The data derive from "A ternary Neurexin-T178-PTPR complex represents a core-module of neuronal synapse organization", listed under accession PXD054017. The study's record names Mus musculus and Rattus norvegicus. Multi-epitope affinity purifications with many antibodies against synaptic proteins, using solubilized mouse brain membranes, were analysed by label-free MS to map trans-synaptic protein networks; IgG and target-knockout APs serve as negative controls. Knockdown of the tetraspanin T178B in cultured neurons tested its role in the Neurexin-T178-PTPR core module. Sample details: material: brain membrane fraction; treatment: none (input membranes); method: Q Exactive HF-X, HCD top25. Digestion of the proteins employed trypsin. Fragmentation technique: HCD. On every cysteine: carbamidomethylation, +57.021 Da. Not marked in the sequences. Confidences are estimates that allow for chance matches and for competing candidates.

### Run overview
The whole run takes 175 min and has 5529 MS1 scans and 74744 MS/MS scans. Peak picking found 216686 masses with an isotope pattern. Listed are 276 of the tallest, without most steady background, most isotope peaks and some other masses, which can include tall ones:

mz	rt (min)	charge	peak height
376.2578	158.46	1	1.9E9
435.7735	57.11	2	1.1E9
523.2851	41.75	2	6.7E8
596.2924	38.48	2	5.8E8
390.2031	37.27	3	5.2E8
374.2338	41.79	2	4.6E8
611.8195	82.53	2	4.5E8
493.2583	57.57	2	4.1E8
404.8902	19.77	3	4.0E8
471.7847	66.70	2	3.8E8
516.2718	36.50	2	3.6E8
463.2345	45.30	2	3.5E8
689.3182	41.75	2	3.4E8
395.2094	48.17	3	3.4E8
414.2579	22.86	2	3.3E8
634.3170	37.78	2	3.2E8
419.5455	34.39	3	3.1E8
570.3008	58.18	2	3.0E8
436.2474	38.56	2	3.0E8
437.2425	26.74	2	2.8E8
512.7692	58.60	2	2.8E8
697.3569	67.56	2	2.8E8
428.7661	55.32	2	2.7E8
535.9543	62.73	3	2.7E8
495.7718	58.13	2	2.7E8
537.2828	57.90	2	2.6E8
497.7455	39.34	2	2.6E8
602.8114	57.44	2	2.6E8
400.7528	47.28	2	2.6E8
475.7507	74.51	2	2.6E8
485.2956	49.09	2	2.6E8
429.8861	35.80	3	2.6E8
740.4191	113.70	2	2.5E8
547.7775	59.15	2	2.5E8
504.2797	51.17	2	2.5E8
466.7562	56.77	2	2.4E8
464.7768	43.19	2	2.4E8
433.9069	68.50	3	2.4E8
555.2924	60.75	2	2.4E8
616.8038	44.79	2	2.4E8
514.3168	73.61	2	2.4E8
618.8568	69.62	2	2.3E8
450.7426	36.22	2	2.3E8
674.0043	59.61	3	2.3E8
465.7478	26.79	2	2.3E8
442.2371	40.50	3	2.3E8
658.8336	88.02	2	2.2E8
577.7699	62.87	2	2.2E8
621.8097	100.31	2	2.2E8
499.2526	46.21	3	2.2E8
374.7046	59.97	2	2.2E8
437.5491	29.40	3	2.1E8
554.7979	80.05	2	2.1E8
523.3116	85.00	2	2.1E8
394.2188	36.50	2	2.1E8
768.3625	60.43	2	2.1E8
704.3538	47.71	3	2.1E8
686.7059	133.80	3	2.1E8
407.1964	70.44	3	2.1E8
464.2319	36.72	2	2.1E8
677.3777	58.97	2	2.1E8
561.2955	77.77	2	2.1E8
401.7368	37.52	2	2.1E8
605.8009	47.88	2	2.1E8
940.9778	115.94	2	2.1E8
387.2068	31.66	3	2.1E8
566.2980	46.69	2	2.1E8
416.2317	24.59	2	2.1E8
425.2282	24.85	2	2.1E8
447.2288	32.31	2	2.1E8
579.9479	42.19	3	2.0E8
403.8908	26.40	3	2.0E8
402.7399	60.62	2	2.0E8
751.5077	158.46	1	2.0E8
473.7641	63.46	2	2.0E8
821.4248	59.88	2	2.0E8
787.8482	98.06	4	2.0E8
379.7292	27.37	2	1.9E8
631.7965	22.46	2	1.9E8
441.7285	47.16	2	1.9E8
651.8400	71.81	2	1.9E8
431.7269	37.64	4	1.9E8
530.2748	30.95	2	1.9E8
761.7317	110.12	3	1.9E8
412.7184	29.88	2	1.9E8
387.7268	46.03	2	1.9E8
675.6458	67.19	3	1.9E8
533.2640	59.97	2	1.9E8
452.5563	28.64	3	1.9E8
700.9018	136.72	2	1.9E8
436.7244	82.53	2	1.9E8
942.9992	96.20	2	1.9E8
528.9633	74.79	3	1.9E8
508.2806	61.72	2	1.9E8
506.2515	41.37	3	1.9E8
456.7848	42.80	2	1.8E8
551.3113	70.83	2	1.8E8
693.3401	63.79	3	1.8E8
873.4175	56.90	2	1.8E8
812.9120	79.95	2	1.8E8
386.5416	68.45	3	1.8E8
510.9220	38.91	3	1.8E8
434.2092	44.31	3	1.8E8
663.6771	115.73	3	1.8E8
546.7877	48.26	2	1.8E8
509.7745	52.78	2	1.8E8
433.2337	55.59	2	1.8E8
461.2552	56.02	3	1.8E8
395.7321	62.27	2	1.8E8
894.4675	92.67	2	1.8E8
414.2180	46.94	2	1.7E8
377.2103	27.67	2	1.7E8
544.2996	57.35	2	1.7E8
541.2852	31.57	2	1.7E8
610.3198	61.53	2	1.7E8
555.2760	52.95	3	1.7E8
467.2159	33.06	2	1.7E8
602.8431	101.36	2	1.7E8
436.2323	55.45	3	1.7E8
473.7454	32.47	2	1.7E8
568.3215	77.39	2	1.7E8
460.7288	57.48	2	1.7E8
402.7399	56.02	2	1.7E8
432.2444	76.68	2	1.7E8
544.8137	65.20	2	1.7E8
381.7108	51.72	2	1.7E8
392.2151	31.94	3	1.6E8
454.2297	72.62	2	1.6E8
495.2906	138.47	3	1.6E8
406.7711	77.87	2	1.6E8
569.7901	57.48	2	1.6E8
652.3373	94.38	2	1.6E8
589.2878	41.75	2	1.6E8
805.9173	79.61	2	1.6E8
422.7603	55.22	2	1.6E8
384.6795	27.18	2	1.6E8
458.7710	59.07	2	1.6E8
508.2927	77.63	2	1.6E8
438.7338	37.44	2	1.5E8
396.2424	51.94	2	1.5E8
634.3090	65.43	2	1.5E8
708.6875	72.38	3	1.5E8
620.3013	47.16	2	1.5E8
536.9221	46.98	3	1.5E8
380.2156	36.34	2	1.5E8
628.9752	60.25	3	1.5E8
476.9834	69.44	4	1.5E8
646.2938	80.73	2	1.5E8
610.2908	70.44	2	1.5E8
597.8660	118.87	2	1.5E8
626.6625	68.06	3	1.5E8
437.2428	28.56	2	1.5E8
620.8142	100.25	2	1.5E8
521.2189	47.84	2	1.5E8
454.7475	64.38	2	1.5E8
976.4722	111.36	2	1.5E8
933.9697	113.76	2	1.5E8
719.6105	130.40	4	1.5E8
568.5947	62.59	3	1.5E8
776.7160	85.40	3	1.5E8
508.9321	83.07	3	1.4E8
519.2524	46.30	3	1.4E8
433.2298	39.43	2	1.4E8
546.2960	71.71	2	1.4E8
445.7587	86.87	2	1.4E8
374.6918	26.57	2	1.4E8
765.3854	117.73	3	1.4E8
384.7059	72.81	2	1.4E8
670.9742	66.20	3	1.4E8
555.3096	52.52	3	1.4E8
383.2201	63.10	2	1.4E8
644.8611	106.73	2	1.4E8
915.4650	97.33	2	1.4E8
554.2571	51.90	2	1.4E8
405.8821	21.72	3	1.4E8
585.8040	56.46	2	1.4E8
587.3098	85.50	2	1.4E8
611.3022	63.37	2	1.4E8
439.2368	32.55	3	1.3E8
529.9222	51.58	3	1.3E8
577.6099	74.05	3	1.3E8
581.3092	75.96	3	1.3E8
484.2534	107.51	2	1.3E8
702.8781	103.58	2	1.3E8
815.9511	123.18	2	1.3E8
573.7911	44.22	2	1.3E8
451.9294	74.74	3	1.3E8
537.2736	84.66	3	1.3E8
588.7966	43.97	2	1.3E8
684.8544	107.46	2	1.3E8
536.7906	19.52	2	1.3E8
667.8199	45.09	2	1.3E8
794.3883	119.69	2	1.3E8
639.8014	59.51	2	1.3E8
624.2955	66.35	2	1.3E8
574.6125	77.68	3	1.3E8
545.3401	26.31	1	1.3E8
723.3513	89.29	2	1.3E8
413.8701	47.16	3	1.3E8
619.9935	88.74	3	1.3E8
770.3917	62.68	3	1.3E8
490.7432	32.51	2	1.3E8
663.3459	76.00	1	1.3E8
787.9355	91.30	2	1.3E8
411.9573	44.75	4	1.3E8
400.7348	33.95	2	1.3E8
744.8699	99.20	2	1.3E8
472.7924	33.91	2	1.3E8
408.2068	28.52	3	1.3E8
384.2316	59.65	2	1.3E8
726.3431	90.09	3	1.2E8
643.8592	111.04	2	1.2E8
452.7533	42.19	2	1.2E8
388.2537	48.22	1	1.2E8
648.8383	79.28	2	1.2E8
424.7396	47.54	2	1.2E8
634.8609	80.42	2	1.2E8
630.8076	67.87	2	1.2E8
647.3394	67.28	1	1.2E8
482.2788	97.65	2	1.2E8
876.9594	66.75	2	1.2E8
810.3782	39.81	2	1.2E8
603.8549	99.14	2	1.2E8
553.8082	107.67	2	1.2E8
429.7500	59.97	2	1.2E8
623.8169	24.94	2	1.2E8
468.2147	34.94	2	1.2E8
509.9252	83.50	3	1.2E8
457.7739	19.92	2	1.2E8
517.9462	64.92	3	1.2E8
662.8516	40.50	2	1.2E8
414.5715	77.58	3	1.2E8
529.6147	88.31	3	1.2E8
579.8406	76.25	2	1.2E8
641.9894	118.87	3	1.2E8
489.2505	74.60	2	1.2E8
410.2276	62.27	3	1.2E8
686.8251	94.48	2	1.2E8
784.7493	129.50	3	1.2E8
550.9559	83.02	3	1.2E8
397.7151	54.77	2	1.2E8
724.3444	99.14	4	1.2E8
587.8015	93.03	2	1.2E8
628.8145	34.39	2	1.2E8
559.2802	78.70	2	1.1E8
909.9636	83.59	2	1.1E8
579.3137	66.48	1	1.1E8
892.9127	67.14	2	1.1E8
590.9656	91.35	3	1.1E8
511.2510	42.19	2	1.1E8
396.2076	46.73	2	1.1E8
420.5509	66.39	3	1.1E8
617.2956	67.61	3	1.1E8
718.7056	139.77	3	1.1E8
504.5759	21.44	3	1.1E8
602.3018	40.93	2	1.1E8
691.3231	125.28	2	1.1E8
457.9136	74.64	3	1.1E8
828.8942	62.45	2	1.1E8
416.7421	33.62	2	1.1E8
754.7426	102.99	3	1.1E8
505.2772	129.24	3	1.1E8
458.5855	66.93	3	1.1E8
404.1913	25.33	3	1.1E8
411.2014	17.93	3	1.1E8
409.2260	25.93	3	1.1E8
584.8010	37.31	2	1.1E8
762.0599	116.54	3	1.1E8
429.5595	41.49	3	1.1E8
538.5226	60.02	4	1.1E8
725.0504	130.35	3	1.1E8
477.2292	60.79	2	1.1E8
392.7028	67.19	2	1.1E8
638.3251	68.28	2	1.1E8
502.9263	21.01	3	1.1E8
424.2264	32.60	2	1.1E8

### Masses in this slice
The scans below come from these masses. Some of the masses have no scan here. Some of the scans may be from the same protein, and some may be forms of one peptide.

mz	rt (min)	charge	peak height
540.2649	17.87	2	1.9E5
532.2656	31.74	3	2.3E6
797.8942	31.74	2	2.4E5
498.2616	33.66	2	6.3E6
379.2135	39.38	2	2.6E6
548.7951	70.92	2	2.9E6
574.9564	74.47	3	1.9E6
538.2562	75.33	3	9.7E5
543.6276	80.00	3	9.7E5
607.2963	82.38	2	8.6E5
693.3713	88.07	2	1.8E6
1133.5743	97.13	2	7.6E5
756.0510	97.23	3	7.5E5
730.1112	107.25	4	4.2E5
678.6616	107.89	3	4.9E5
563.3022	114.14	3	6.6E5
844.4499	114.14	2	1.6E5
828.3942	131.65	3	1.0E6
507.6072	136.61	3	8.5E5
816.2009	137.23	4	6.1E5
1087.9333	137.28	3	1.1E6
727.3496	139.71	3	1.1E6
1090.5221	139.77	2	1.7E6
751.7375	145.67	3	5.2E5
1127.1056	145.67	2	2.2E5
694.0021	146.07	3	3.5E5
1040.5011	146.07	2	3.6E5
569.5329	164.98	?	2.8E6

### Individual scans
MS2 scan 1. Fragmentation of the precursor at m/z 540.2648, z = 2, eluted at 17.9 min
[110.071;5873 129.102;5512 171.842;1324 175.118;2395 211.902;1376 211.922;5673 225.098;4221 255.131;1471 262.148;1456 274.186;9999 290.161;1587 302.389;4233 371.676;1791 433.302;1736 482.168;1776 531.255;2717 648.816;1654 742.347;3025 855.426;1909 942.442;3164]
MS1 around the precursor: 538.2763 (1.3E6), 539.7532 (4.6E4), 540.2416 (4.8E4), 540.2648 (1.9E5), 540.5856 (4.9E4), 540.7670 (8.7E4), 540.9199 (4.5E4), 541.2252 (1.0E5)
Best hit: HSIHDTDVR
Conf.: very strong
Alternatives: n/a
Fragment matches: 110.07 = Imm-H; 175.12 = y1+; 225.10 = b2+; 274.19 = y2+; 371.68 = y6++; 531.26 = p-H2O++; 742.35 = y6+; 855.43 = y7+

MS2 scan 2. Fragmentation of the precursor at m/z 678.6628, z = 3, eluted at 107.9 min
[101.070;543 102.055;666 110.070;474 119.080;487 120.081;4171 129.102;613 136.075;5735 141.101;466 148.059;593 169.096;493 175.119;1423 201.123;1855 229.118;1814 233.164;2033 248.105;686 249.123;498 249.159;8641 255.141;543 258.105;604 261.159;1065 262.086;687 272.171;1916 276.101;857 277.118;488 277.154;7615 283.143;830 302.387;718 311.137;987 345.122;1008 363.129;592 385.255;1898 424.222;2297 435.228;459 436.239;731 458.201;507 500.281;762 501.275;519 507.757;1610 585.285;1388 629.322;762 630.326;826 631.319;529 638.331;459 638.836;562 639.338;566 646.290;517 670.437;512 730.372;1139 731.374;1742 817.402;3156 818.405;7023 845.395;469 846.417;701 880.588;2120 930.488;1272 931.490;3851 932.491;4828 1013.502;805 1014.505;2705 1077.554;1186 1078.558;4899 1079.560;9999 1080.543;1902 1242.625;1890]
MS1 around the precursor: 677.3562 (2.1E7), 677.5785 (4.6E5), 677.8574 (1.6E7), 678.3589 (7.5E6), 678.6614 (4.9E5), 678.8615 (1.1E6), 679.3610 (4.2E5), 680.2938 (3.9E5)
Best hit: none found
Part of the spectrum fits: IYFLSTEDLPR (2+), giving 175.12 = y1+; 272.17 = y2+; 277.15 = b2+; 385.26 = y3+; 424.22 = b3+; 500.28 = y4+; 629.32 = y5+; 730.37 = y6+; 817.40 = y7+; 930.49 = y8+; 1077.55 = y9+

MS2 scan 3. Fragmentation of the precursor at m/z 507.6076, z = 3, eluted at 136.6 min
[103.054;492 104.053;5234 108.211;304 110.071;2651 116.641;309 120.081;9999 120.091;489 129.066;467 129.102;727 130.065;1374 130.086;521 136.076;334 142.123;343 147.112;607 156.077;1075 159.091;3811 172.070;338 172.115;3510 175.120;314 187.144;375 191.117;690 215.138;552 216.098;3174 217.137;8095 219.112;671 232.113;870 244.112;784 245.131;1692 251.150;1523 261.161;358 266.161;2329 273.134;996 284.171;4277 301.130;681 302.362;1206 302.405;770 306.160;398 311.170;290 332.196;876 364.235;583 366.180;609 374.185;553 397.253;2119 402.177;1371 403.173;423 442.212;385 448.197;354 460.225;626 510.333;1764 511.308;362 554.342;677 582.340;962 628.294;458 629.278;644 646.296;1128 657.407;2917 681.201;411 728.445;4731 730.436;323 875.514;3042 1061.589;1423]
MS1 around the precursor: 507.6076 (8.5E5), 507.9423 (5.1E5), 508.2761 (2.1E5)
Best hit: MLTNWFAFLLHK
Conf.: very strong
Alternatives: n/a
Fragment matches: 104.05 = Imm-M; 110.07 = Imm-H; 120.08 = Imm-F; 129.10 = y1-H2O+; 130.09 = y1-NH3+; 147.11 = y1+; 159.09 = Imm-W; 187.14 = internal-LT-CO; 191.12 = internal-FA-CO; 215.14 = internal-LT; 216.10 = internal-TN; 217.14 = a2+; 219.11 = internal-FA; 245.13 = b2+; 251.15 = internal-LH; 261.16 = internal-FL; 266.16 = y2-H2O+; 273.13 = internal-NW-CO; 284.17 = y2+; 301.13 = internal-NW; 332.20 = internal-AFL; 364.24 = internal-LLH; 366.18 = internal-FAF; 397.25 = y3+; 402.18 = internal-TNW; 442.21 = b4-H2O+; 448.20 = internal-NWF; 460.23 = b4+; 510.33 = y4+; 511.31 = internal-FLLH; 628.29 = b5-H2O+; 629.28 = b5-NH3+; 646.30 = b5+; 657.41 = y5+; 728.45 = y6+; 875.51 = y7+; 1061.59 = y8+

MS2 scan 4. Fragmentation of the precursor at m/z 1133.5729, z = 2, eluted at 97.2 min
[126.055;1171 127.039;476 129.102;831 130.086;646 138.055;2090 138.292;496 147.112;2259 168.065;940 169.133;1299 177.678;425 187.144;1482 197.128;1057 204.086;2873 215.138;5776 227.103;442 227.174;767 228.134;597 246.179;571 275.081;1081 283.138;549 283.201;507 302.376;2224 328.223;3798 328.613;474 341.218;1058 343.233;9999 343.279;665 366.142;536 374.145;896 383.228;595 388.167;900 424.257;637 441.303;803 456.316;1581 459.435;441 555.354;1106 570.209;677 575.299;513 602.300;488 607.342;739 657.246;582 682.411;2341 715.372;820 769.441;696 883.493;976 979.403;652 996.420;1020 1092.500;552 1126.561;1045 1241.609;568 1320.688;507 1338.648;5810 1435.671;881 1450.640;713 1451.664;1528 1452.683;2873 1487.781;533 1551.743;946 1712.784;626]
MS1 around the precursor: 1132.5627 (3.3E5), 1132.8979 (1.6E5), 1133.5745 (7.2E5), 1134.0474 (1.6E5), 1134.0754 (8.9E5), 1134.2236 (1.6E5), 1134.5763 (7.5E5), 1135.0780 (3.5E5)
Best hit: TLILNCVNPDNENSPEIPVK
Conf.: very strong
Alternatives: n/a
Fragment matches: 129.10 = y1-H2O+; 130.09 = y1-NH3+; 147.11 = y1+; 187.14 = a2+; 197.13 = b2-H2O+; 215.14 = b2+; 227.10 = internal-PE; 227.17 = internal-LI; 228.13 = internal-LN; 246.18 = y2+; 275.08 = internal-NC; 328.22 = b3+; 341.22 = internal-ILN; 343.23 = y3+; 374.15 = internal-NCV; 388.17 = internal-LNC; 441.30 = b4+; 456.32 = y4+; 555.35 = b5+; 570.21 = internal-PDNEN; 657.25 = internal-PDNENS; 682.41 = y6+; 715.37 = b6+; 769.44 = y7+; 883.49 = y8+; 1126.56 = y10+; 1241.61 = y11+; 1338.65 = y12+; 1435.67 = y13-NH3+; 1452.68 = y13+; 1551.74 = y14+

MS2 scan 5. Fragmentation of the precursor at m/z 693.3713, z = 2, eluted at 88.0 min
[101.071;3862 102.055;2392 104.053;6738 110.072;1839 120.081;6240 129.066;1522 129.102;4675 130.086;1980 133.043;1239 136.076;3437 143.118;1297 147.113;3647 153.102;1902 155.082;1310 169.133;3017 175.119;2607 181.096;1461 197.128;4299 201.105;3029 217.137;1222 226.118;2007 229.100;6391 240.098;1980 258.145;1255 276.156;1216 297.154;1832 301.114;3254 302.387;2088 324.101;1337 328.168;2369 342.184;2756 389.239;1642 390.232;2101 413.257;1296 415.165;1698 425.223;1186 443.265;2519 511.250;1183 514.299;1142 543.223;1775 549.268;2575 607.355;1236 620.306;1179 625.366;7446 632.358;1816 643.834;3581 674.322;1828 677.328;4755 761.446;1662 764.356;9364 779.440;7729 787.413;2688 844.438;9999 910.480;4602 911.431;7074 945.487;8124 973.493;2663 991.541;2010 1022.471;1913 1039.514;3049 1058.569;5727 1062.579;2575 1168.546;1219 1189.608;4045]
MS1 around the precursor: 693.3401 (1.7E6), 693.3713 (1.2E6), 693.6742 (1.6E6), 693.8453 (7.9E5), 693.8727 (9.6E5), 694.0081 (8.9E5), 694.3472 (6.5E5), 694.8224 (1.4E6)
Best hit: VPMITPDLESGVK
Conf.: very strong
Alternatives: n/a
Fragment matches: 102.06 = Imm-E; 104.05 = Imm-M; 129.10 = y1-H2O+; 130.09 = y1-NH3+; 147.11 = y1+; 169.13 = a2+; 197.13 = b2+; 328.17 = b3+; 342.18 = internal-PMI; 390.23 = y4+; 632.36 = y6+; 643.83 = y12++; 844.44 = y8+; 945.49 = y9+; 1058.57 = y10+; 1189.61 = y11+
Probable second peptide in the scan: KPQASLPGMEQFSGACLEK (3+), giving 276.16 = y2+; 389.24 = y3+; 549.27 = y4+; 620.31 = y5+; 625.37 = b6+; 677.33 = y6+; 764.36 = y7+; 779.44 = b8+; 910.48 = b9+; 911.43 = y8+; 1039.51 = b10+

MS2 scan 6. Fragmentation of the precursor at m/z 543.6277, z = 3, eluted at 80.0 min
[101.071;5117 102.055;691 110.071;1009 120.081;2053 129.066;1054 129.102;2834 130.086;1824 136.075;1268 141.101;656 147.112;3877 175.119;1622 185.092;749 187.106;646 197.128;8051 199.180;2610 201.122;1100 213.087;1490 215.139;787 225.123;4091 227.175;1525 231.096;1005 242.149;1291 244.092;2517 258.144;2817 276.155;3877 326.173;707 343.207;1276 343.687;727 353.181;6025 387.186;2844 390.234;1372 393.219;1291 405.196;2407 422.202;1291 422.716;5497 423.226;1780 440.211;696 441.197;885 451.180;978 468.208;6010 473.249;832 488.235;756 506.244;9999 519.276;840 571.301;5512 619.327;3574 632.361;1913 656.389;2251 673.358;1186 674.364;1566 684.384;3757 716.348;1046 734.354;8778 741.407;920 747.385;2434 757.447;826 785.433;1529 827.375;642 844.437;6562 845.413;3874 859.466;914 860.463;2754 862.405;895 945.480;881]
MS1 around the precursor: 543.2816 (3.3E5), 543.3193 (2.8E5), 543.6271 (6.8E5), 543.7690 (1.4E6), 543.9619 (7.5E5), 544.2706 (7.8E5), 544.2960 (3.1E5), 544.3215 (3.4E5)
Against scan 5, this peptide measures about 243.13 Da heavier. Shared peaks include that scan's y1+, y4+, y6+, y8+ and y9+. Moved by the same mass: scan 5's b3+ to 571.30 (b5+ here).
Best hit: SRVPMITPDLESGVK
Conf.: very strong
Alternatives: n/a
Fragment matches: 102.06 = Imm-E; 129.10 = y1-H2O+; 130.09 = y1-NH3+; 147.11 = y1+; 187.11 = y4-NH3++; 326.17 = internal-PDL; 343.21 = b3+; 387.19 = internal-LESG; 390.23 = y4+; 393.22 = b7++; 473.25 = y9++; 519.28 = y5+; 571.30 = b5+; 632.36 = y6+; 656.39 = a6+; 684.38 = b6+; 747.39 = y7+; 757.45 = a7+; 785.43 = b7+; 844.44 = y8+; 945.48 = y9+

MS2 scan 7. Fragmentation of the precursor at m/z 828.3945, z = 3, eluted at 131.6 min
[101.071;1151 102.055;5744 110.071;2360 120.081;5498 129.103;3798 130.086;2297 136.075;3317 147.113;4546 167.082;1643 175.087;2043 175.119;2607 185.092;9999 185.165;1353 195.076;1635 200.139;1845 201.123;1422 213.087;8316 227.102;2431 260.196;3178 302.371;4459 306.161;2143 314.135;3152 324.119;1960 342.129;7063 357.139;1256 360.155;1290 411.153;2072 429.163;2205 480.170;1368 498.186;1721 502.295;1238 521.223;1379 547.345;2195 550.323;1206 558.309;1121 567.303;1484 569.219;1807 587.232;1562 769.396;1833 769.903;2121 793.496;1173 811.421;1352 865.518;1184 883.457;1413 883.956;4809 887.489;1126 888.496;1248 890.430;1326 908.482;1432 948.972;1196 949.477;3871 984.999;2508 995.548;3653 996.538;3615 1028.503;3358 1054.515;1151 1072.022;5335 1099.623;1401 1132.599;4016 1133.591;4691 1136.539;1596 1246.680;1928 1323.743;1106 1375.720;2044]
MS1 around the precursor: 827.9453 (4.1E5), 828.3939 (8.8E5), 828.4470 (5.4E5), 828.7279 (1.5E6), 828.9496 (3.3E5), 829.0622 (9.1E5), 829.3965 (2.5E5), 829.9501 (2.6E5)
Best hit: DPESSAMLDYELHSDFVSSLIK
Conf.: very strong
Alternatives: n/a
Fragment matches: 102.06 = Imm-E; 110.07 = Imm-H; 120.08 = Imm-F; 129.10 = y1-H2O+; 130.09 = y1-NH3+; 136.08 = Imm-Y; 147.11 = y1+; 185.09 = a2+; 195.08 = b2-H2O+; 201.12 = internal-SL; 213.09 = b2+; 227.10 = internal-PE; 260.20 = y2+; 314.14 = a3+; 324.12 = b3-H2O+; 342.13 = b3+; 360.16 = internal-MLD; 411.15 = b4-H2O+; 429.16 = b4+; 498.19 = b5-H2O+; 521.22 = internal-LDYE; 547.35 = y5+; 569.22 = b6-H2O+; 587.23 = b6+; 769.40 = y13++; 769.90 = y13++ isotope; 883.46 = y15++; 948.97 = y16++; 995.55 = y9+; 996.54 = y9+ isotope; 1132.60 = y10+; 1133.59 = y10+ isotope

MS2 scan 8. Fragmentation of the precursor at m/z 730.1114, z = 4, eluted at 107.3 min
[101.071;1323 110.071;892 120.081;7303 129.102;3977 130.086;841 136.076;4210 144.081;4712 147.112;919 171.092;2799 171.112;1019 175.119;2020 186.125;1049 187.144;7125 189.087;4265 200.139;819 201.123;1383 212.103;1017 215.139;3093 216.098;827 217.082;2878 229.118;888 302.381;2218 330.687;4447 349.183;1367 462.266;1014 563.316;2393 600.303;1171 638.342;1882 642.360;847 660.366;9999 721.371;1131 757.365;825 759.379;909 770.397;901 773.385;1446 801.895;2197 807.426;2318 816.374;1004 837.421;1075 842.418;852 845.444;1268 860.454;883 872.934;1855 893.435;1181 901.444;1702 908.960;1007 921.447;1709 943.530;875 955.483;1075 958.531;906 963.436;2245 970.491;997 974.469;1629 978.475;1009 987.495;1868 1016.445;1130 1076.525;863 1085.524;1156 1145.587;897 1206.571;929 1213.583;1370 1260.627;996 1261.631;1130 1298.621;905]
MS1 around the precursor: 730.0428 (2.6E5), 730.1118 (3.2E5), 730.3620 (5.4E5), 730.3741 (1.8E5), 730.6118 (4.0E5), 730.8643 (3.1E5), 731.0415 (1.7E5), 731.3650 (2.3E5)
Best hit: SEGEDGKLFIGTAVDGKQDYFPTLSSR
Conf.: very strong
Alternatives: n/a
Fragment matches: 101.07 = Imm-Q; 120.08 = Imm-F; 136.08 = Imm-Y; 171.11 = internal-IG; 175.12 = y1+; 186.13 = internal-GK; 187.14 = internal-TL-CO; 189.09 = a2+; 201.12 = internal-LS; 215.14 = internal-TL; 217.08 = b2+; 330.69 = y6++; 349.18 = y3+; 462.27 = y4+; 563.32 = y5+; 642.36 = y6-H2O+; 660.37 = y6+; 757.37 = y13++; 807.43 = y7+; 816.37 = b8+; 842.42 = y15++; 921.45 = y17++; 963.44 = b9+; 970.49 = y8+; 974.47 = b19++; 1076.53 = b10+; 1085.52 = y9+; 1213.58 = y10+

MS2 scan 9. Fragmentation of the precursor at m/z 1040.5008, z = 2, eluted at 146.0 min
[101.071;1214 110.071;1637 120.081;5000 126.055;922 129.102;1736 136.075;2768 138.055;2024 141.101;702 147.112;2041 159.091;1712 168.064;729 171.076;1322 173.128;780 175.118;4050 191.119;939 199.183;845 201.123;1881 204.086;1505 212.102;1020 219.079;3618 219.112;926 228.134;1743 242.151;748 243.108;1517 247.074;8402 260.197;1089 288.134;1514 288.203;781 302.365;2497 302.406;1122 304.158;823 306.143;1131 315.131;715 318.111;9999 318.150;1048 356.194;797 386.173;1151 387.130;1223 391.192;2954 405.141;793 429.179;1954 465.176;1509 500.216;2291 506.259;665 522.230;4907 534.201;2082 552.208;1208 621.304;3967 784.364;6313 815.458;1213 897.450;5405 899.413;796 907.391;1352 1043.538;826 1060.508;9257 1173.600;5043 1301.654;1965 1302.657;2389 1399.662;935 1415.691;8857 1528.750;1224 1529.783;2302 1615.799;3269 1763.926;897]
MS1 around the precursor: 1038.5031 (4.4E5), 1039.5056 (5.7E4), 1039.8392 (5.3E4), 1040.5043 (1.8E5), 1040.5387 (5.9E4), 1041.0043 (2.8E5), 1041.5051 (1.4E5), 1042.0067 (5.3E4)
Best hit: DMAFSINQLYLYVMSER
Conf.: very strong
Alternatives: n/a
Fragment matches: 101.07 = Imm-Q; 120.08 = Imm-F; 136.08 = Imm-Y; 173.13 = internal-SI-CO; 175.12 = y1+; 191.12 = internal-AF-CO; 201.12 = internal-SI; 219.08 = a2+; 219.11 = internal-AF; 228.13 = internal-IN; 242.15 = internal-QL; 243.11 = internal-NQ; 247.07 = b2+; 288.13 = internal-AFS-H2O; 304.16 = y2+; 306.14 = internal-AFS; 318.11 = b3+; 318.15 = internal-VMS; 356.19 = internal-INQ; 391.19 = y3+; 465.18 = b4+; 522.23 = y4+; 534.20 = b5-H2O+; 552.21 = b5+; 621.30 = y5+; 784.36 = y6+; 897.45 = y7+; 907.39 = b8+; 1060.51 = y8+; 1173.60 = y9+; 1301.65 = y10+; 1302.66 = y10+ isotope; 1415.69 = y11+; 1528.75 = y12+; 1615.80 = y13+

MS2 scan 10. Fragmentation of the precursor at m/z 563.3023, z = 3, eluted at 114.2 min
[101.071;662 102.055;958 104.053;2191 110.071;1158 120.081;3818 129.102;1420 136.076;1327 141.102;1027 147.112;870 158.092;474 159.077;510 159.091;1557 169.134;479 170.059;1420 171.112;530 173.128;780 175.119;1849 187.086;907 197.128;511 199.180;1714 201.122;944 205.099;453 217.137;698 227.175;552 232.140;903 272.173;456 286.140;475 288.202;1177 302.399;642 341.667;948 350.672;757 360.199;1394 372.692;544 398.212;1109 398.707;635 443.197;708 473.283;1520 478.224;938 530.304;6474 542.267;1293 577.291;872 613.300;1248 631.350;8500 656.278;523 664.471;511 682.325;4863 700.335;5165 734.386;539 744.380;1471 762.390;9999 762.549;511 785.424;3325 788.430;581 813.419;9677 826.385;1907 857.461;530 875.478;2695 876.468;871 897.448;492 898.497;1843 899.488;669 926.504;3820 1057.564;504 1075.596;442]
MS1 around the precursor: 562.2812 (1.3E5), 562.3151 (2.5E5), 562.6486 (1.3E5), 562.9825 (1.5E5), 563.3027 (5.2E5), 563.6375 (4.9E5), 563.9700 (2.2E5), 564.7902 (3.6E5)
Best hit: DRGNVASLIMTGLQGR
Conf.: very strong
Alternatives: n/a
Fragment matches: 101.07 = Imm-Q; 104.05 = Imm-M; 158.09 = y1-NH3+; 159.08 = internal-AS; 171.11 = internal-VA; 173.13 = internal-SL-CO; 175.12 = y1+; 199.18 = internal-LI-CO; 201.12 = internal-SL; 227.18 = internal-LI; 232.14 = y2+; 341.67 = b7-H2O++; 350.67 = b7++; 360.20 = y3+; 372.69 = y7-H2O++; 398.21 = b8-H2O++; 398.71 = b8-H2O++ isotope; 443.20 = b4+; 473.28 = y4+; 530.30 = y5+; 542.27 = b5+; 613.30 = b6+; 631.35 = y6+; 682.33 = b7-H2O+; 700.34 = b7+; 744.38 = y7-H2O+; 762.39 = y7+; 785.42 = a8+; 813.42 = b8+; 857.46 = y8-H2O+; 875.48 = y8+; 876.47 = y8+ isotope; 898.50 = a9+; 899.49 = a9+ isotope; 926.50 = b9+; 1075.60 = y10+

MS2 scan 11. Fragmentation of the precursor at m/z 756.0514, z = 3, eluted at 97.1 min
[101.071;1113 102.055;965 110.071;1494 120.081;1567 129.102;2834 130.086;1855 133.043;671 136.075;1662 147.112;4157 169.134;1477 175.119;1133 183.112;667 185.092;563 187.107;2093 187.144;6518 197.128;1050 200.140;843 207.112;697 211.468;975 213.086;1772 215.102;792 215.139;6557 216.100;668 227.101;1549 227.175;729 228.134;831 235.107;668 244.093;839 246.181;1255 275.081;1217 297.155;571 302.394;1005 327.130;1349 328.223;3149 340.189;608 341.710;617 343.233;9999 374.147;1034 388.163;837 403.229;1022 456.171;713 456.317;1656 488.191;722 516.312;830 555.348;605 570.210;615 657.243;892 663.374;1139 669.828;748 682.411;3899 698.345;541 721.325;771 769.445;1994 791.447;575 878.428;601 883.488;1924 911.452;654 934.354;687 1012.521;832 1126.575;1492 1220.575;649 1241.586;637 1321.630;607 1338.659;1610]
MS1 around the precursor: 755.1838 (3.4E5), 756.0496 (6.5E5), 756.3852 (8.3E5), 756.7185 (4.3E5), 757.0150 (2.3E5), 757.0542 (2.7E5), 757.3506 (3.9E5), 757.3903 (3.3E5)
Same neutral mass as scan 4, at another charge and at about the same time. Recurring here: that scan's y2+, y3+, y4+, y6+, y7+, y8+, y10+ and y12+.
Best hit: TLILNCVNPDNENSPEIPVK
Conf.: very strong
Alternatives: n/a
Fragment matches: 102.06 = Imm-E; 129.10 = y1-H2O+; 130.09 = y1-NH3+; 133.04 = Imm-C(cam); 147.11 = y1+; 185.09 = internal-SP; 187.14 = a2+; 197.13 = b2-H2O+; 200.14 = internal-LN-CO; 213.09 = internal-PD; 215.14 = b2+; 216.10 = internal-NE-CO; 227.10 = internal-PE; 227.18 = internal-LI; 228.13 = internal-LN; 244.09 = internal-NE; 246.18 = y2+; 275.08 = internal-NC; 327.13 = internal-NPD; 328.22 = b3+; 340.19 = internal-PEI; 341.71 = y6++; 343.23 = y3+; 374.15 = internal-NCV; 388.16 = internal-LNC; 456.17 = internal-PDNE; 456.32 = y4+; 488.19 = internal-NCVN; 555.35 = b5+; 570.21 = internal-PDNEN; 657.24 = internal-PDNENS; 669.83 = y12++; 682.41 = y6+; 769.45 = y7+; 883.49 = y8+; 1012.52 = y9+; 1126.58 = y10+; 1321.63 = y12-NH3+; 1338.66 = y12+

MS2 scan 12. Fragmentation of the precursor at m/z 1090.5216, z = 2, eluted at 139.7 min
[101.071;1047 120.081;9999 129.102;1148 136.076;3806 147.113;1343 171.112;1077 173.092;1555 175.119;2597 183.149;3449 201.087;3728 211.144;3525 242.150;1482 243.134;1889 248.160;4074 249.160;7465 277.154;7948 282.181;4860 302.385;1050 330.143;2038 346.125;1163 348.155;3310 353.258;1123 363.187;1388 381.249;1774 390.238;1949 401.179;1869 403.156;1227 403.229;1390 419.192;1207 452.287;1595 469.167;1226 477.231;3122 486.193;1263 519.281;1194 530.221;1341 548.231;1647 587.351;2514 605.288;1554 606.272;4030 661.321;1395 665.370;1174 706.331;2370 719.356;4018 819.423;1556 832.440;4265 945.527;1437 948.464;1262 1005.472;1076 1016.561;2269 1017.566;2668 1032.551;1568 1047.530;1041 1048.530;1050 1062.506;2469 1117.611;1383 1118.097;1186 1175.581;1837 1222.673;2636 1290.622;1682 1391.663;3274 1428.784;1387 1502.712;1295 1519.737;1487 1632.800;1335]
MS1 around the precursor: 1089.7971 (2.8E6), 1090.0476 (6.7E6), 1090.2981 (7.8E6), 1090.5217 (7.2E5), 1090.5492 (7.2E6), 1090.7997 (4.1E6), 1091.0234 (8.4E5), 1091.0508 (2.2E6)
Best hit: EAFAELQTDINELTSDLDR
Conf.: very strong
Alternatives: n/a
Fragment matches: 101.07 = Imm-Q; 120.08 = Imm-F; 173.09 = a2+; 175.12 = y1+; 201.09 = b2+; 330.14 = b3-H2O+; 348.16 = b3+; 401.18 = b4-H2O+; 403.23 = y3+; 419.19 = b4+; 530.22 = b5-H2O+; 548.23 = b5+; 605.29 = y5+; 661.32 = b6+; 706.33 = y6+; 819.42 = y7+; 948.46 = y8+; 1062.51 = y9+; 1175.58 = y10+; 1290.62 = y11+; 1391.66 = y12+; 1502.71 = y13-NH3+; 1519.74 = y13+; 1632.80 = y14+

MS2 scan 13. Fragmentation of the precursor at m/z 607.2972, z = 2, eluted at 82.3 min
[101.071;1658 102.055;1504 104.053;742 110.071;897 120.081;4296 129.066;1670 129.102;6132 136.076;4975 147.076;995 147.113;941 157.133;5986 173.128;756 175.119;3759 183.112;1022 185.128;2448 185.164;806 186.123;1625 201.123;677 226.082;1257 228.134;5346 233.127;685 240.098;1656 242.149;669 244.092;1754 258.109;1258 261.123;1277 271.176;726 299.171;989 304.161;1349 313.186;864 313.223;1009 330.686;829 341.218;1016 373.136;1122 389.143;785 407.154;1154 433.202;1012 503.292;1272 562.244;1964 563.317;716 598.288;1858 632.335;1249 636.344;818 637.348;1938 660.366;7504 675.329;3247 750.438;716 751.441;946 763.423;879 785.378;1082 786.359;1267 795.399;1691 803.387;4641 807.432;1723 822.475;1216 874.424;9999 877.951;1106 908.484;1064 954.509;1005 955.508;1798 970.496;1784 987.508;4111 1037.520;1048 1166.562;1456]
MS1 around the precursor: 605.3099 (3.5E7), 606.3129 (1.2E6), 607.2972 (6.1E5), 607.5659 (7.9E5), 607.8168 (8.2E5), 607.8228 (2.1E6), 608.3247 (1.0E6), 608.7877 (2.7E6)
Relative to scan 8, this peptide measures about 1703.84 Da lighter. The peaks in common include that scan's y1+, y5+, y6+, y6++, y7+ and y8+.
Best hit: QDYFPTLSSR
Conf.: very strong
Alternatives: n/a
Fragment matches: 101.07 = a1+; 120.08 = Imm-F; 136.08 = Imm-Y; 175.12 = y1+; 226.08 = b2-H2O+; 244.09 = b2+; 330.69 = y6++; 389.14 = b3-H2O+; 407.15 = b3+; 563.32 = y5+; 598.29 = p-H2O++; 660.37 = y6+; 807.43 = y7+; 970.50 = y8+

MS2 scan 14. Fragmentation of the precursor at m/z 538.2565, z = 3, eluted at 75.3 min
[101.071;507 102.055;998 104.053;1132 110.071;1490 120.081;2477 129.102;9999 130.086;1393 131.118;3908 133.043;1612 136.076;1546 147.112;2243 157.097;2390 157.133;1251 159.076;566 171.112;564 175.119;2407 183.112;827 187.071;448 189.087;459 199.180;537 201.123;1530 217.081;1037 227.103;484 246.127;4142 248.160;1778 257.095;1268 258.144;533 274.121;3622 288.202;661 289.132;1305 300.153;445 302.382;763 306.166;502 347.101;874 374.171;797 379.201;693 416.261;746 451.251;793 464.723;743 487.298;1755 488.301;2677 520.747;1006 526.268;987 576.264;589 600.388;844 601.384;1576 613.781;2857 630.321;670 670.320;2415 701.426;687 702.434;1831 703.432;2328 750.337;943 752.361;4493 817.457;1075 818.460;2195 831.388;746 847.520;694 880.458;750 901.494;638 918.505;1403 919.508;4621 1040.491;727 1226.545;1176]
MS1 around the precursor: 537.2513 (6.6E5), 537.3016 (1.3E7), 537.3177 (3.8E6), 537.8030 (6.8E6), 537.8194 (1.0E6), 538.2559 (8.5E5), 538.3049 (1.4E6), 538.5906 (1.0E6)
Best hit: LCIGECKPEFMTK
Conf.: very strong
Alternatives: n/a
Fragment matches: 102.06 = Imm-E; 104.05 = Imm-M; 120.08 = Imm-F; 129.10 = y1-H2O+; 130.09 = y1-NH3+; 133.04 = Imm-C(cam); 147.11 = y1+; 246.13 = a2+; 248.16 = y2+; 274.12 = b2+; 300.15 = internal-IGE; 347.10 = internal-GEC; 374.17 = internal-PEF; 379.20 = y3+; 520.75 = y8++; 526.27 = y4+; 576.26 = y9-H2O++; 613.78 = y10++; 670.32 = y11++; 750.34 = y12++; 752.36 = y6+; 880.46 = y7+; 1040.49 = y8+; 1226.55 = y10+

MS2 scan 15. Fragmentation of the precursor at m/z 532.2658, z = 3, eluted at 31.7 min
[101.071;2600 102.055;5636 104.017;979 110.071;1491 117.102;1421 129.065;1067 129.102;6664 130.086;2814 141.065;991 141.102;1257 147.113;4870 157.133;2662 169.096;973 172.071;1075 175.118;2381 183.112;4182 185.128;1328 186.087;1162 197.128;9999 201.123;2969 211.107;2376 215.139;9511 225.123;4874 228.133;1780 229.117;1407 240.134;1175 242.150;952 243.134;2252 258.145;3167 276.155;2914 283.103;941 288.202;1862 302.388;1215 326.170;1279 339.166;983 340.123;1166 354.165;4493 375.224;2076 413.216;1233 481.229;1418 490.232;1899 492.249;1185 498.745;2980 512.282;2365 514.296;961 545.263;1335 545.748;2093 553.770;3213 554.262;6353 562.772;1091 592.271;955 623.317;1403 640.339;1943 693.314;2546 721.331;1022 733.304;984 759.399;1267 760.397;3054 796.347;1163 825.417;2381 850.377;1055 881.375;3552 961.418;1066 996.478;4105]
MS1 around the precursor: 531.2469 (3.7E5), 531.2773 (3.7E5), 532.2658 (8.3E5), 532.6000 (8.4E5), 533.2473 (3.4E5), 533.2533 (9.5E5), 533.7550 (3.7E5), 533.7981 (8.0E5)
Best hit: ELEVQGNGQQHVEK
Conf.: very strong
Alternatives: n/a
Fragment matches: 101.07 = Imm-Q; 102.06 = a1+; 110.07 = Imm-H; 129.10 = y1-H2O+; 130.09 = y1-NH3+; 147.11 = y1+; 172.07 = internal-GN; 186.09 = internal-QG; 201.12 = internal-EV-CO; 211.11 = internal-EV-H2O; 215.14 = a2+; 225.12 = b2-H2O+; 228.13 = internal-VQ; 229.12 = internal-EV; 243.13 = b2+; 258.15 = y2-H2O+; 276.16 = y2+; 354.17 = b3-H2O+; 375.22 = y3+; 413.22 = y7++; 490.23 = y9-NH3++; 498.75 = y9++; 512.28 = y4+; 553.77 = y10-H2O++; 554.26 = y10-NH3++; 562.77 = y10++; 623.32 = y5-NH3+; 640.34 = y5+; 825.42 = y7+; 996.48 = y9+
Probable second peptide in the scan: ALGMTSSQDR (2+), giving 175.12 = y1+; 185.13 = b2+; 242.15 = b3+; 592.27 = y5+; 693.31 = y6+; 881.38 = y8+

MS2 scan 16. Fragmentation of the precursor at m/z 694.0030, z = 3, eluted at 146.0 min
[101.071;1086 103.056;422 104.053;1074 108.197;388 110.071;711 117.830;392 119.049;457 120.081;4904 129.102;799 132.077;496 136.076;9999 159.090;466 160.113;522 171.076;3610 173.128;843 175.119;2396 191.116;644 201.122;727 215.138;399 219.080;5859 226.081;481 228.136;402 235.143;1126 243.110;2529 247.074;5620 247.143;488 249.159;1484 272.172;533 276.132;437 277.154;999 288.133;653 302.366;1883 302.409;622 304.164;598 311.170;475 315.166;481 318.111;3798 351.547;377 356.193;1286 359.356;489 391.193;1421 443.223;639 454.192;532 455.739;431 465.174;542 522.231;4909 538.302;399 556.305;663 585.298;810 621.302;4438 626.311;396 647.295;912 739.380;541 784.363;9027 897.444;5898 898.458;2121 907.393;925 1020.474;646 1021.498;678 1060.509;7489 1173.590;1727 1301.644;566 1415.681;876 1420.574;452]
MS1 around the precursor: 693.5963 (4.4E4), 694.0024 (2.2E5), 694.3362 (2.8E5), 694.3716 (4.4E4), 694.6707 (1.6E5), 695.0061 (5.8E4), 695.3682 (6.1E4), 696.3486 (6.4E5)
Same neutral mass as scan 9, in a different charge state and at about the same time. Shared peaks include that scan's y4+, y5+, y6+, y7+, y8+, y9+, y10+ and y11+.
Best hit: DMAFSINQLYLYVMSER
Conf.: very strong
Alternatives: n/a
Fragment matches: 101.07 = Imm-Q; 104.05 = Imm-M; 120.08 = Imm-F; 136.08 = Imm-Y; 173.13 = internal-SI-CO; 175.12 = y1+; 201.12 = internal-SI; 219.08 = a2+; 228.14 = internal-IN; 243.11 = internal-NQ; 247.07 = b2+; 249.16 = internal-LY-CO; 277.15 = internal-LY; 304.16 = y2+; 315.17 = internal-SIN; 318.11 = b3+; 356.19 = internal-INQ; 391.19 = y3+; 443.22 = internal-SINQ; 465.17 = b4+; 522.23 = y4+; 621.30 = y5+; 647.30 = b6-H2O+; 784.36 = y6+; 897.44 = y7+; 898.46 = y7+ isotope; 907.39 = b8+; 1020.47 = b9+; 1060.51 = y8+; 1173.59 = y9+; 1301.64 = y10+; 1415.68 = y11+

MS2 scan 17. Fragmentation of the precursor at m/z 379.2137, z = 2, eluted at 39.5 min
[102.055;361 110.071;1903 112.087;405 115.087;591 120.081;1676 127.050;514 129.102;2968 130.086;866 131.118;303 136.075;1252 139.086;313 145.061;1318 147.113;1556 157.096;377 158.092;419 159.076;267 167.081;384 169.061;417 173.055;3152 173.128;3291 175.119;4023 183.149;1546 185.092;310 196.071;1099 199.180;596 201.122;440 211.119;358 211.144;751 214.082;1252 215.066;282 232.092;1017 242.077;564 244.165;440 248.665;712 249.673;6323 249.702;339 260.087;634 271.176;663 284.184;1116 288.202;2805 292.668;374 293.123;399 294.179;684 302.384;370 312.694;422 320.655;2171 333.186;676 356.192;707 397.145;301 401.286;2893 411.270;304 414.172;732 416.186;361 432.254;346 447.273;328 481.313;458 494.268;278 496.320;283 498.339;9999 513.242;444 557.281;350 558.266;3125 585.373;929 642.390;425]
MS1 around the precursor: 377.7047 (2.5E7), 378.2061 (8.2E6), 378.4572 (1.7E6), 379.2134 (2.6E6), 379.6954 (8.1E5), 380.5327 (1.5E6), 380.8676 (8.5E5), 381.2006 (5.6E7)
Best hit: DGSPILR
Conf.: very strong
Alternatives: n/a
Fragment matches: 112.09 = Imm-R-NH3; 145.06 = a2+; 157.10 = internal-SP-CO; 158.09 = y1-NH3+; 167.08 = internal-SP-H2O; 173.06 = b2+; 175.12 = y1+; 183.15 = internal-PI-CO; 185.09 = internal-SP; 211.14 = internal-PI; 232.09 = a3+; 242.08 = b3-H2O+; 249.67 = y4++; 260.09 = b3+; 271.18 = y2-NH3+; 284.18 = y5-H2O++; 288.20 = y2+; 312.69 = y6-H2O++; 401.29 = y3+; 481.31 = y4-NH3+; 498.34 = y4+; 585.37 = y5+; 642.39 = y6+

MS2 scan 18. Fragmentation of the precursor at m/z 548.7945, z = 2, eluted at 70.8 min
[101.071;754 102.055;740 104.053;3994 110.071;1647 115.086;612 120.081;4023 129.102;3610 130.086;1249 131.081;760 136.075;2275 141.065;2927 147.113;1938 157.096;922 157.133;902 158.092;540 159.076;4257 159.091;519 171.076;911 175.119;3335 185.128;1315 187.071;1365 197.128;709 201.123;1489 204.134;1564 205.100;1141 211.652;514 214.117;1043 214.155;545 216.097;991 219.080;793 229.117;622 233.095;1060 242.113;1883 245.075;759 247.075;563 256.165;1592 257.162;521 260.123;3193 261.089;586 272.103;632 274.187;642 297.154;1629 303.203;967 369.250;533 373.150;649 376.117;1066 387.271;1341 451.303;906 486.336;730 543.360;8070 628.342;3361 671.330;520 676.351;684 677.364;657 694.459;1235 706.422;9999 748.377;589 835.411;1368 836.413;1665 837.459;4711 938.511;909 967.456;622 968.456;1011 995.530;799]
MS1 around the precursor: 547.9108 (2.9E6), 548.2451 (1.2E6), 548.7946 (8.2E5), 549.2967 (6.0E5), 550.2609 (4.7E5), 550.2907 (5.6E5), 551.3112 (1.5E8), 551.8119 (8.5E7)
Best hit: TGTMYGVIVR
Conf.: very strong
Alternatives: n/a
Fragment matches: 104.05 = Imm-M; 129.10 = internal-GV-CO; 131.08 = a2+; 136.08 = Imm-Y; 141.07 = b2-H2O+; 157.10 = internal-GV; 158.09 = y1-NH3+; 159.08 = b2+; 175.12 = y1+; 205.10 = internal-TM-CO; 233.10 = internal-TM; 242.11 = b3-H2O+; 257.16 = y2-NH3+; 260.12 = b3+; 274.19 = y2+; 369.25 = internal-GVIV; 373.15 = b4-H2O+; 387.27 = y3+; 486.34 = y4+; 543.36 = y5+; 706.42 = y6+; 837.46 = y7+; 938.51 = y8+; 995.53 = y9+

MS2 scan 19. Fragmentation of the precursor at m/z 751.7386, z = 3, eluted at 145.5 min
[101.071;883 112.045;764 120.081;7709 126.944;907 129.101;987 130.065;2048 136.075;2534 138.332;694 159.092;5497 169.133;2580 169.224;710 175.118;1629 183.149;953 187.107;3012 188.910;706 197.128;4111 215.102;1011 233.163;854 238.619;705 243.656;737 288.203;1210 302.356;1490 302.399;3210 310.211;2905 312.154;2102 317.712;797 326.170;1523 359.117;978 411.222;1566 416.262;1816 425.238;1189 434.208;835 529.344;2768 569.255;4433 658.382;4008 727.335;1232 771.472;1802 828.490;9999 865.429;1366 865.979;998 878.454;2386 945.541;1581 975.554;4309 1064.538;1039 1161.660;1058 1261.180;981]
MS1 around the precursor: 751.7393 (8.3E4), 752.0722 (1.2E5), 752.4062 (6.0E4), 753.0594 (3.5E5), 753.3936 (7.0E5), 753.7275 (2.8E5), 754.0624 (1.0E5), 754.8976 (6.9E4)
Best hit: DVPVIPLDQDWFGLELQLR
Conf.: very strong
Alternatives: n/a
Fragment matches: 101.07 = Imm-Q; 120.08 = Imm-F; 159.09 = Imm-W; 169.13 = internal-VP-CO; 175.12 = y1+; 187.11 = a2+; 197.13 = internal-VP; 215.10 = b2+; 288.20 = y2+; 310.21 = internal-PVI; 312.15 = b3+; 326.17 = internal-PLD; 359.12 = internal-DQD; 411.22 = b4+; 416.26 = y3+; 529.34 = y4+; 569.26 = internal-PLDQD; 658.38 = y5+; 771.47 = y6+; 828.49 = y7+; 865.43 = y14++; 975.55 = y8+; 1161.66 = y9+

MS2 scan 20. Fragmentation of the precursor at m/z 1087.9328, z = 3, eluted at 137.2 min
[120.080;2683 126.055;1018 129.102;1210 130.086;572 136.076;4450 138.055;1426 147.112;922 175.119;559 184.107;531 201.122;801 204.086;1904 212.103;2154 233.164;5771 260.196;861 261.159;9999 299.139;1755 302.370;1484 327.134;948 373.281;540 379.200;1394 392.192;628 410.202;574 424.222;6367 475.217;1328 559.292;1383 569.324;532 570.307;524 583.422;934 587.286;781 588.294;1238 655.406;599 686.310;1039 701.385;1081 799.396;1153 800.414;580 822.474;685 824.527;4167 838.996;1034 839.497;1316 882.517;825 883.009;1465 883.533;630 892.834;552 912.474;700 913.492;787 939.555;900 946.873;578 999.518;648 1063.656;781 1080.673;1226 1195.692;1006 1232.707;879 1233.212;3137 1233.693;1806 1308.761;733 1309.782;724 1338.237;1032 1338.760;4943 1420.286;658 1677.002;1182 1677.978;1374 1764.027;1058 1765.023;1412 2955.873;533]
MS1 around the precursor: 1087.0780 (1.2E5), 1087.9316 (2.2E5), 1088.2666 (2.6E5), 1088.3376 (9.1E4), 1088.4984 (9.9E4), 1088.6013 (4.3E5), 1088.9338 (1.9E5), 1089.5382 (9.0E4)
Best hit: FIYYPNPTFELLSPTGILDQKPGSPIILK
Conf.: very strong
Alternatives: n/a
Fragment matches: 120.08 = Imm-F; 129.10 = y1-H2O+; 130.09 = y1-NH3+; 136.08 = Imm-Y; 147.11 = y1+; 184.11 = internal-PN-CO; 201.12 = internal-LS; 212.10 = internal-PN; 233.16 = a2+; 260.20 = y2+; 261.16 = b2+; 299.14 = internal-YY-CO; 327.13 = internal-YY; 373.28 = y3+; 410.20 = internal-PNPT; 424.22 = b3+; 475.22 = internal-PTFE; 559.29 = a4+; 583.42 = y5+; 587.29 = b4+; 588.29 = internal-PTFEL; 686.31 = internal-PNPTFE; 701.39 = internal-PTFELL; 824.53 = y8+; 839.00 = y16++; 839.50 = y16++ isotope; 882.52 = y17++; 883.01 = y17++ isotope; 1063.66 = y10-NH3+; 1080.67 = y10+; 1195.69 = y11+; 1232.71 = y23++; 1338.24 = y25++; 1677.00 = y16+; 1677.98 = y16+ isotope; 1764.03 = y17+; 1765.02 = y17+ isotope

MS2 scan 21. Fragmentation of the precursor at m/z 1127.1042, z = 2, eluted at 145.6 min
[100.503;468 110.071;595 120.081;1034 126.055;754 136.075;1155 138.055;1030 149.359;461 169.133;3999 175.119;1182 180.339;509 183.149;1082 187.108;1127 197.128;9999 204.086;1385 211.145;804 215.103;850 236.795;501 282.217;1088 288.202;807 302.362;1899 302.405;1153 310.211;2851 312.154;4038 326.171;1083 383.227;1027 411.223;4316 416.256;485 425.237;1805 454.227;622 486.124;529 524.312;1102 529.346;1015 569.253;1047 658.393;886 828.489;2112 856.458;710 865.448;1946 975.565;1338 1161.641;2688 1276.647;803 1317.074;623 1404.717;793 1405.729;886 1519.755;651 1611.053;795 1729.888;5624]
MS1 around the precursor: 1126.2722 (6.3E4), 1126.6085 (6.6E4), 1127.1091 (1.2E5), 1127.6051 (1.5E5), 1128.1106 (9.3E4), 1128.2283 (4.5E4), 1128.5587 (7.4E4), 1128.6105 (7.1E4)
The same neutral mass as scan 19, in a different charge state and at about the same time. The peaks in common include scan 19's y2+, y3+, y4+, y5+, y7+, y8+, y9+ and y14++.
Best hit: DVPVIPLDQDWFGLELQLR
Conf.: very strong
Alternatives: n/a
Fragment matches: 120.08 = Imm-F; 169.13 = internal-VP-CO; 175.12 = y1+; 183.15 = internal-IP-CO; 187.11 = a2+; 197.13 = internal-VP; 211.15 = internal-IP; 215.10 = b2+; 288.20 = y2+; 310.21 = internal-PVI; 312.15 = b3+; 326.17 = internal-PLD; 383.23 = a4+; 411.22 = b4+; 416.26 = y3+; 454.23 = internal-PLDQ; 524.31 = b5+; 529.35 = y4+; 569.25 = internal-PLDQD; 658.39 = y5+; 828.49 = y7+; 856.46 = y14-H2O++; 865.45 = y14++; 975.57 = y8+; 1161.64 = y9+; 1276.65 = y10+; 1404.72 = y11+; 1405.73 = y11+ isotope; 1519.76 = y12+; 1729.89 = y14+

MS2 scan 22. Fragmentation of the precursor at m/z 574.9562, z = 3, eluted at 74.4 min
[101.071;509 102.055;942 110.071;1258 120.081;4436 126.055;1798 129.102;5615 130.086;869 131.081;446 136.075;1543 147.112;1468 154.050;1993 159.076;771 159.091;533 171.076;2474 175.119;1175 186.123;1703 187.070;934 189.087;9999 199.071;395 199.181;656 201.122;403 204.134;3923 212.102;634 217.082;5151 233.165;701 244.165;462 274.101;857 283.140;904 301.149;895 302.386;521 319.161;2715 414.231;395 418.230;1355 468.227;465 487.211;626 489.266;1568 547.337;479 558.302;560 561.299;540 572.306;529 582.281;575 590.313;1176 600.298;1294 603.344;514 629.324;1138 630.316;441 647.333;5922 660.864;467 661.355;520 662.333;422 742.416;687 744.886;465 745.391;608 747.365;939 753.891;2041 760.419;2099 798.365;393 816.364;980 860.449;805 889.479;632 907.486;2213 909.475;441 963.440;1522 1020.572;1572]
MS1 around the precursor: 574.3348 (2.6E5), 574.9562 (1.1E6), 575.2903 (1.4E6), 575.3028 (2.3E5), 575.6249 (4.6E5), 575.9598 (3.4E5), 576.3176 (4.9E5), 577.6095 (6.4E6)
Best hit: SEGEDGKLFIGTAVDGK
Conf.: very strong
Alternatives: n/a
Fragment matches: 102.06 = Imm-E; 120.08 = Imm-F; 129.10 = y1-H2O+; 130.09 = y1-NH3+; 131.08 = internal-GT-CO; 147.11 = y1+; 159.08 = internal-GT; 186.12 = y2-H2O+; 187.07 = internal-EG; 189.09 = a2+; 199.07 = b2-H2O+; 204.13 = y2+; 217.08 = b2+; 274.10 = b3+; 301.15 = y3-H2O+; 319.16 = y3+; 414.23 = internal-DGKL; 418.23 = y4+; 489.27 = y5+; 572.31 = y6-H2O+; 590.31 = y6+; 603.34 = y12++; 629.32 = y7-H2O+; 647.33 = y7+; 660.86 = y13++; 661.36 = y13++ isotope; 744.89 = y15-H2O++; 745.39 = y15-H2O++ isotope; 753.89 = y15++; 760.42 = y8+; 798.37 = b8-H2O+; 889.48 = y9-H2O+; 907.49 = y9+; 963.44 = b9+; 1020.57 = y10+

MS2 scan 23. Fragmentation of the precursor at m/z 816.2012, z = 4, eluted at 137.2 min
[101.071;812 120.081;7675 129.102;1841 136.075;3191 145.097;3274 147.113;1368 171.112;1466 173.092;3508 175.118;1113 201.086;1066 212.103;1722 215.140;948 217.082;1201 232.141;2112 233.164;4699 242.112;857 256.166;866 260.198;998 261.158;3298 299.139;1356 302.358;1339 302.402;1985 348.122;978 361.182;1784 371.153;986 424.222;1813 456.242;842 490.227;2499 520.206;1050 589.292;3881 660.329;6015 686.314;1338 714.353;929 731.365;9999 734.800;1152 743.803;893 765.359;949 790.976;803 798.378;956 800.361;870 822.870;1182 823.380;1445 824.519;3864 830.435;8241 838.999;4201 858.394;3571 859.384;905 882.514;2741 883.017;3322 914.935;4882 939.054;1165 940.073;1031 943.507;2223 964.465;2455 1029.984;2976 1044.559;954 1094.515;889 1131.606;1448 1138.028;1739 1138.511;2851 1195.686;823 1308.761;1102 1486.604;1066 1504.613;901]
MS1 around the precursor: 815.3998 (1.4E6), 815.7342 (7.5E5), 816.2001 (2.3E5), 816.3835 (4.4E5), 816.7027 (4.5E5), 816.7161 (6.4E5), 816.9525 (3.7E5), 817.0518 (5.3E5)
The same neutral mass as scan 20, in a different charge state and at about the same time. Recurring here: that scan's b2+, b3+, y1+, y2+, y8+, y11+, y16++ and y17++.
Best hit: FIYYPNPTFELLSPTGILDQKPGSPIILK
Conf.: strong
Alternatives: n/a
Fragment matches: 101.07 = Imm-Q; 120.08 = Imm-F; 129.10 = y1-H2O+; 136.08 = Imm-Y; 147.11 = y1+; 233.16 = a2+; 242.11 = internal-PGS; 260.20 = y2+; 261.16 = b2+; 424.22 = b3+; 686.31 = internal-PNPTFE; 798.38 = b6+; 824.52 = y8+; 839.00 = y16++; 882.51 = y17++; 883.02 = y17++ isotope; 939.05 = y18++; 1195.69 = y11+; 1308.76 = y12+

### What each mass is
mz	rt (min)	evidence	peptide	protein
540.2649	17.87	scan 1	HSIHDTDVR	Plxna2
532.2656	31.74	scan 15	ELEVQGNGQQHVEK	Plxna2
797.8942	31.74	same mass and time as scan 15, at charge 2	ELEVQGNGQQHVEK	Plxna2
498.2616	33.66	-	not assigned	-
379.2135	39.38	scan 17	DGSPILR	Plxna2
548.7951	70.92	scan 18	TGTMYGVIVR	Plxna2
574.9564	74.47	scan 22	SEGEDGKLFIGTAVDGK	Plxna2
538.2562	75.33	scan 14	LCIGECKPEFMTK	Plxna2
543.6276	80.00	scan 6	SRVPMITPDLESGVK	Plxna2
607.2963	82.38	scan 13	QDYFPTLSSR	Plxna2
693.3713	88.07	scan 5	VPMITPDLESGVK	Plxna2
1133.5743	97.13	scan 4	TLILNCVNPDNENSPEIPVK	Plxna2
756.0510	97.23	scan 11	TLILNCVNPDNENSPEIPVK	Plxna2
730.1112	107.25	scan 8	SEGEDGKLFIGTAVDGKQDYFPTLSSR	Plxna2
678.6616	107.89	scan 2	not assigned	-
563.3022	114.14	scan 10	DRGNVASLIMTGLQGR	Plxna2
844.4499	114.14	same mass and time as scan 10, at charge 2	DRGNVASLIMTGLQGR	Plxna2
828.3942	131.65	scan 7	DPESSAMLDYELHSDFVSSLIK	Plxna2
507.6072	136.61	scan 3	MLTNWFAFLLHK	Plxna2
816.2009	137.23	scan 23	FIYYPNPTFELLSPTGILDQKPGSPIILK	Plxna2
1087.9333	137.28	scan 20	FIYYPNPTFELLSPTGILDQKPGSPIILK	Plxna2
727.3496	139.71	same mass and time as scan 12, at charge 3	EAFAELQTDINELTSDLDR	Plxna2
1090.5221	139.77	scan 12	EAFAELQTDINELTSDLDR	Plxna2
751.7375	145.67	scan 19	DVPVIPLDQDWFGLELQLR	Plxna2
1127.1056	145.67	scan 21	DVPVIPLDQDWFGLELQLR	Plxna2
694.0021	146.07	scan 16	DMAFSINQLYLYVMSER	Plxna2
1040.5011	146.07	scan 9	DMAFSINQLYLYVMSER	Plxna2
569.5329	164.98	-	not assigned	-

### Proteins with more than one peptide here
- Scans 1, 3, 4, 5, 6, 7, 8, 9, 10, 11, 12, 13, 14, 15, 16, 17, 18, 19, 20, 21, 22 and 23: 18 peptides of Plexin-A2 (Plxna2, P70207). These scans cover residues 165-201, 206-227, 478-501, 620-638, 932-944, 1137-1165, 1291-1309, 1337-1350, 1382-1397, 1437-1448, 1499-1518, 1636-1650 and 1727-1735 of its 1894 residues.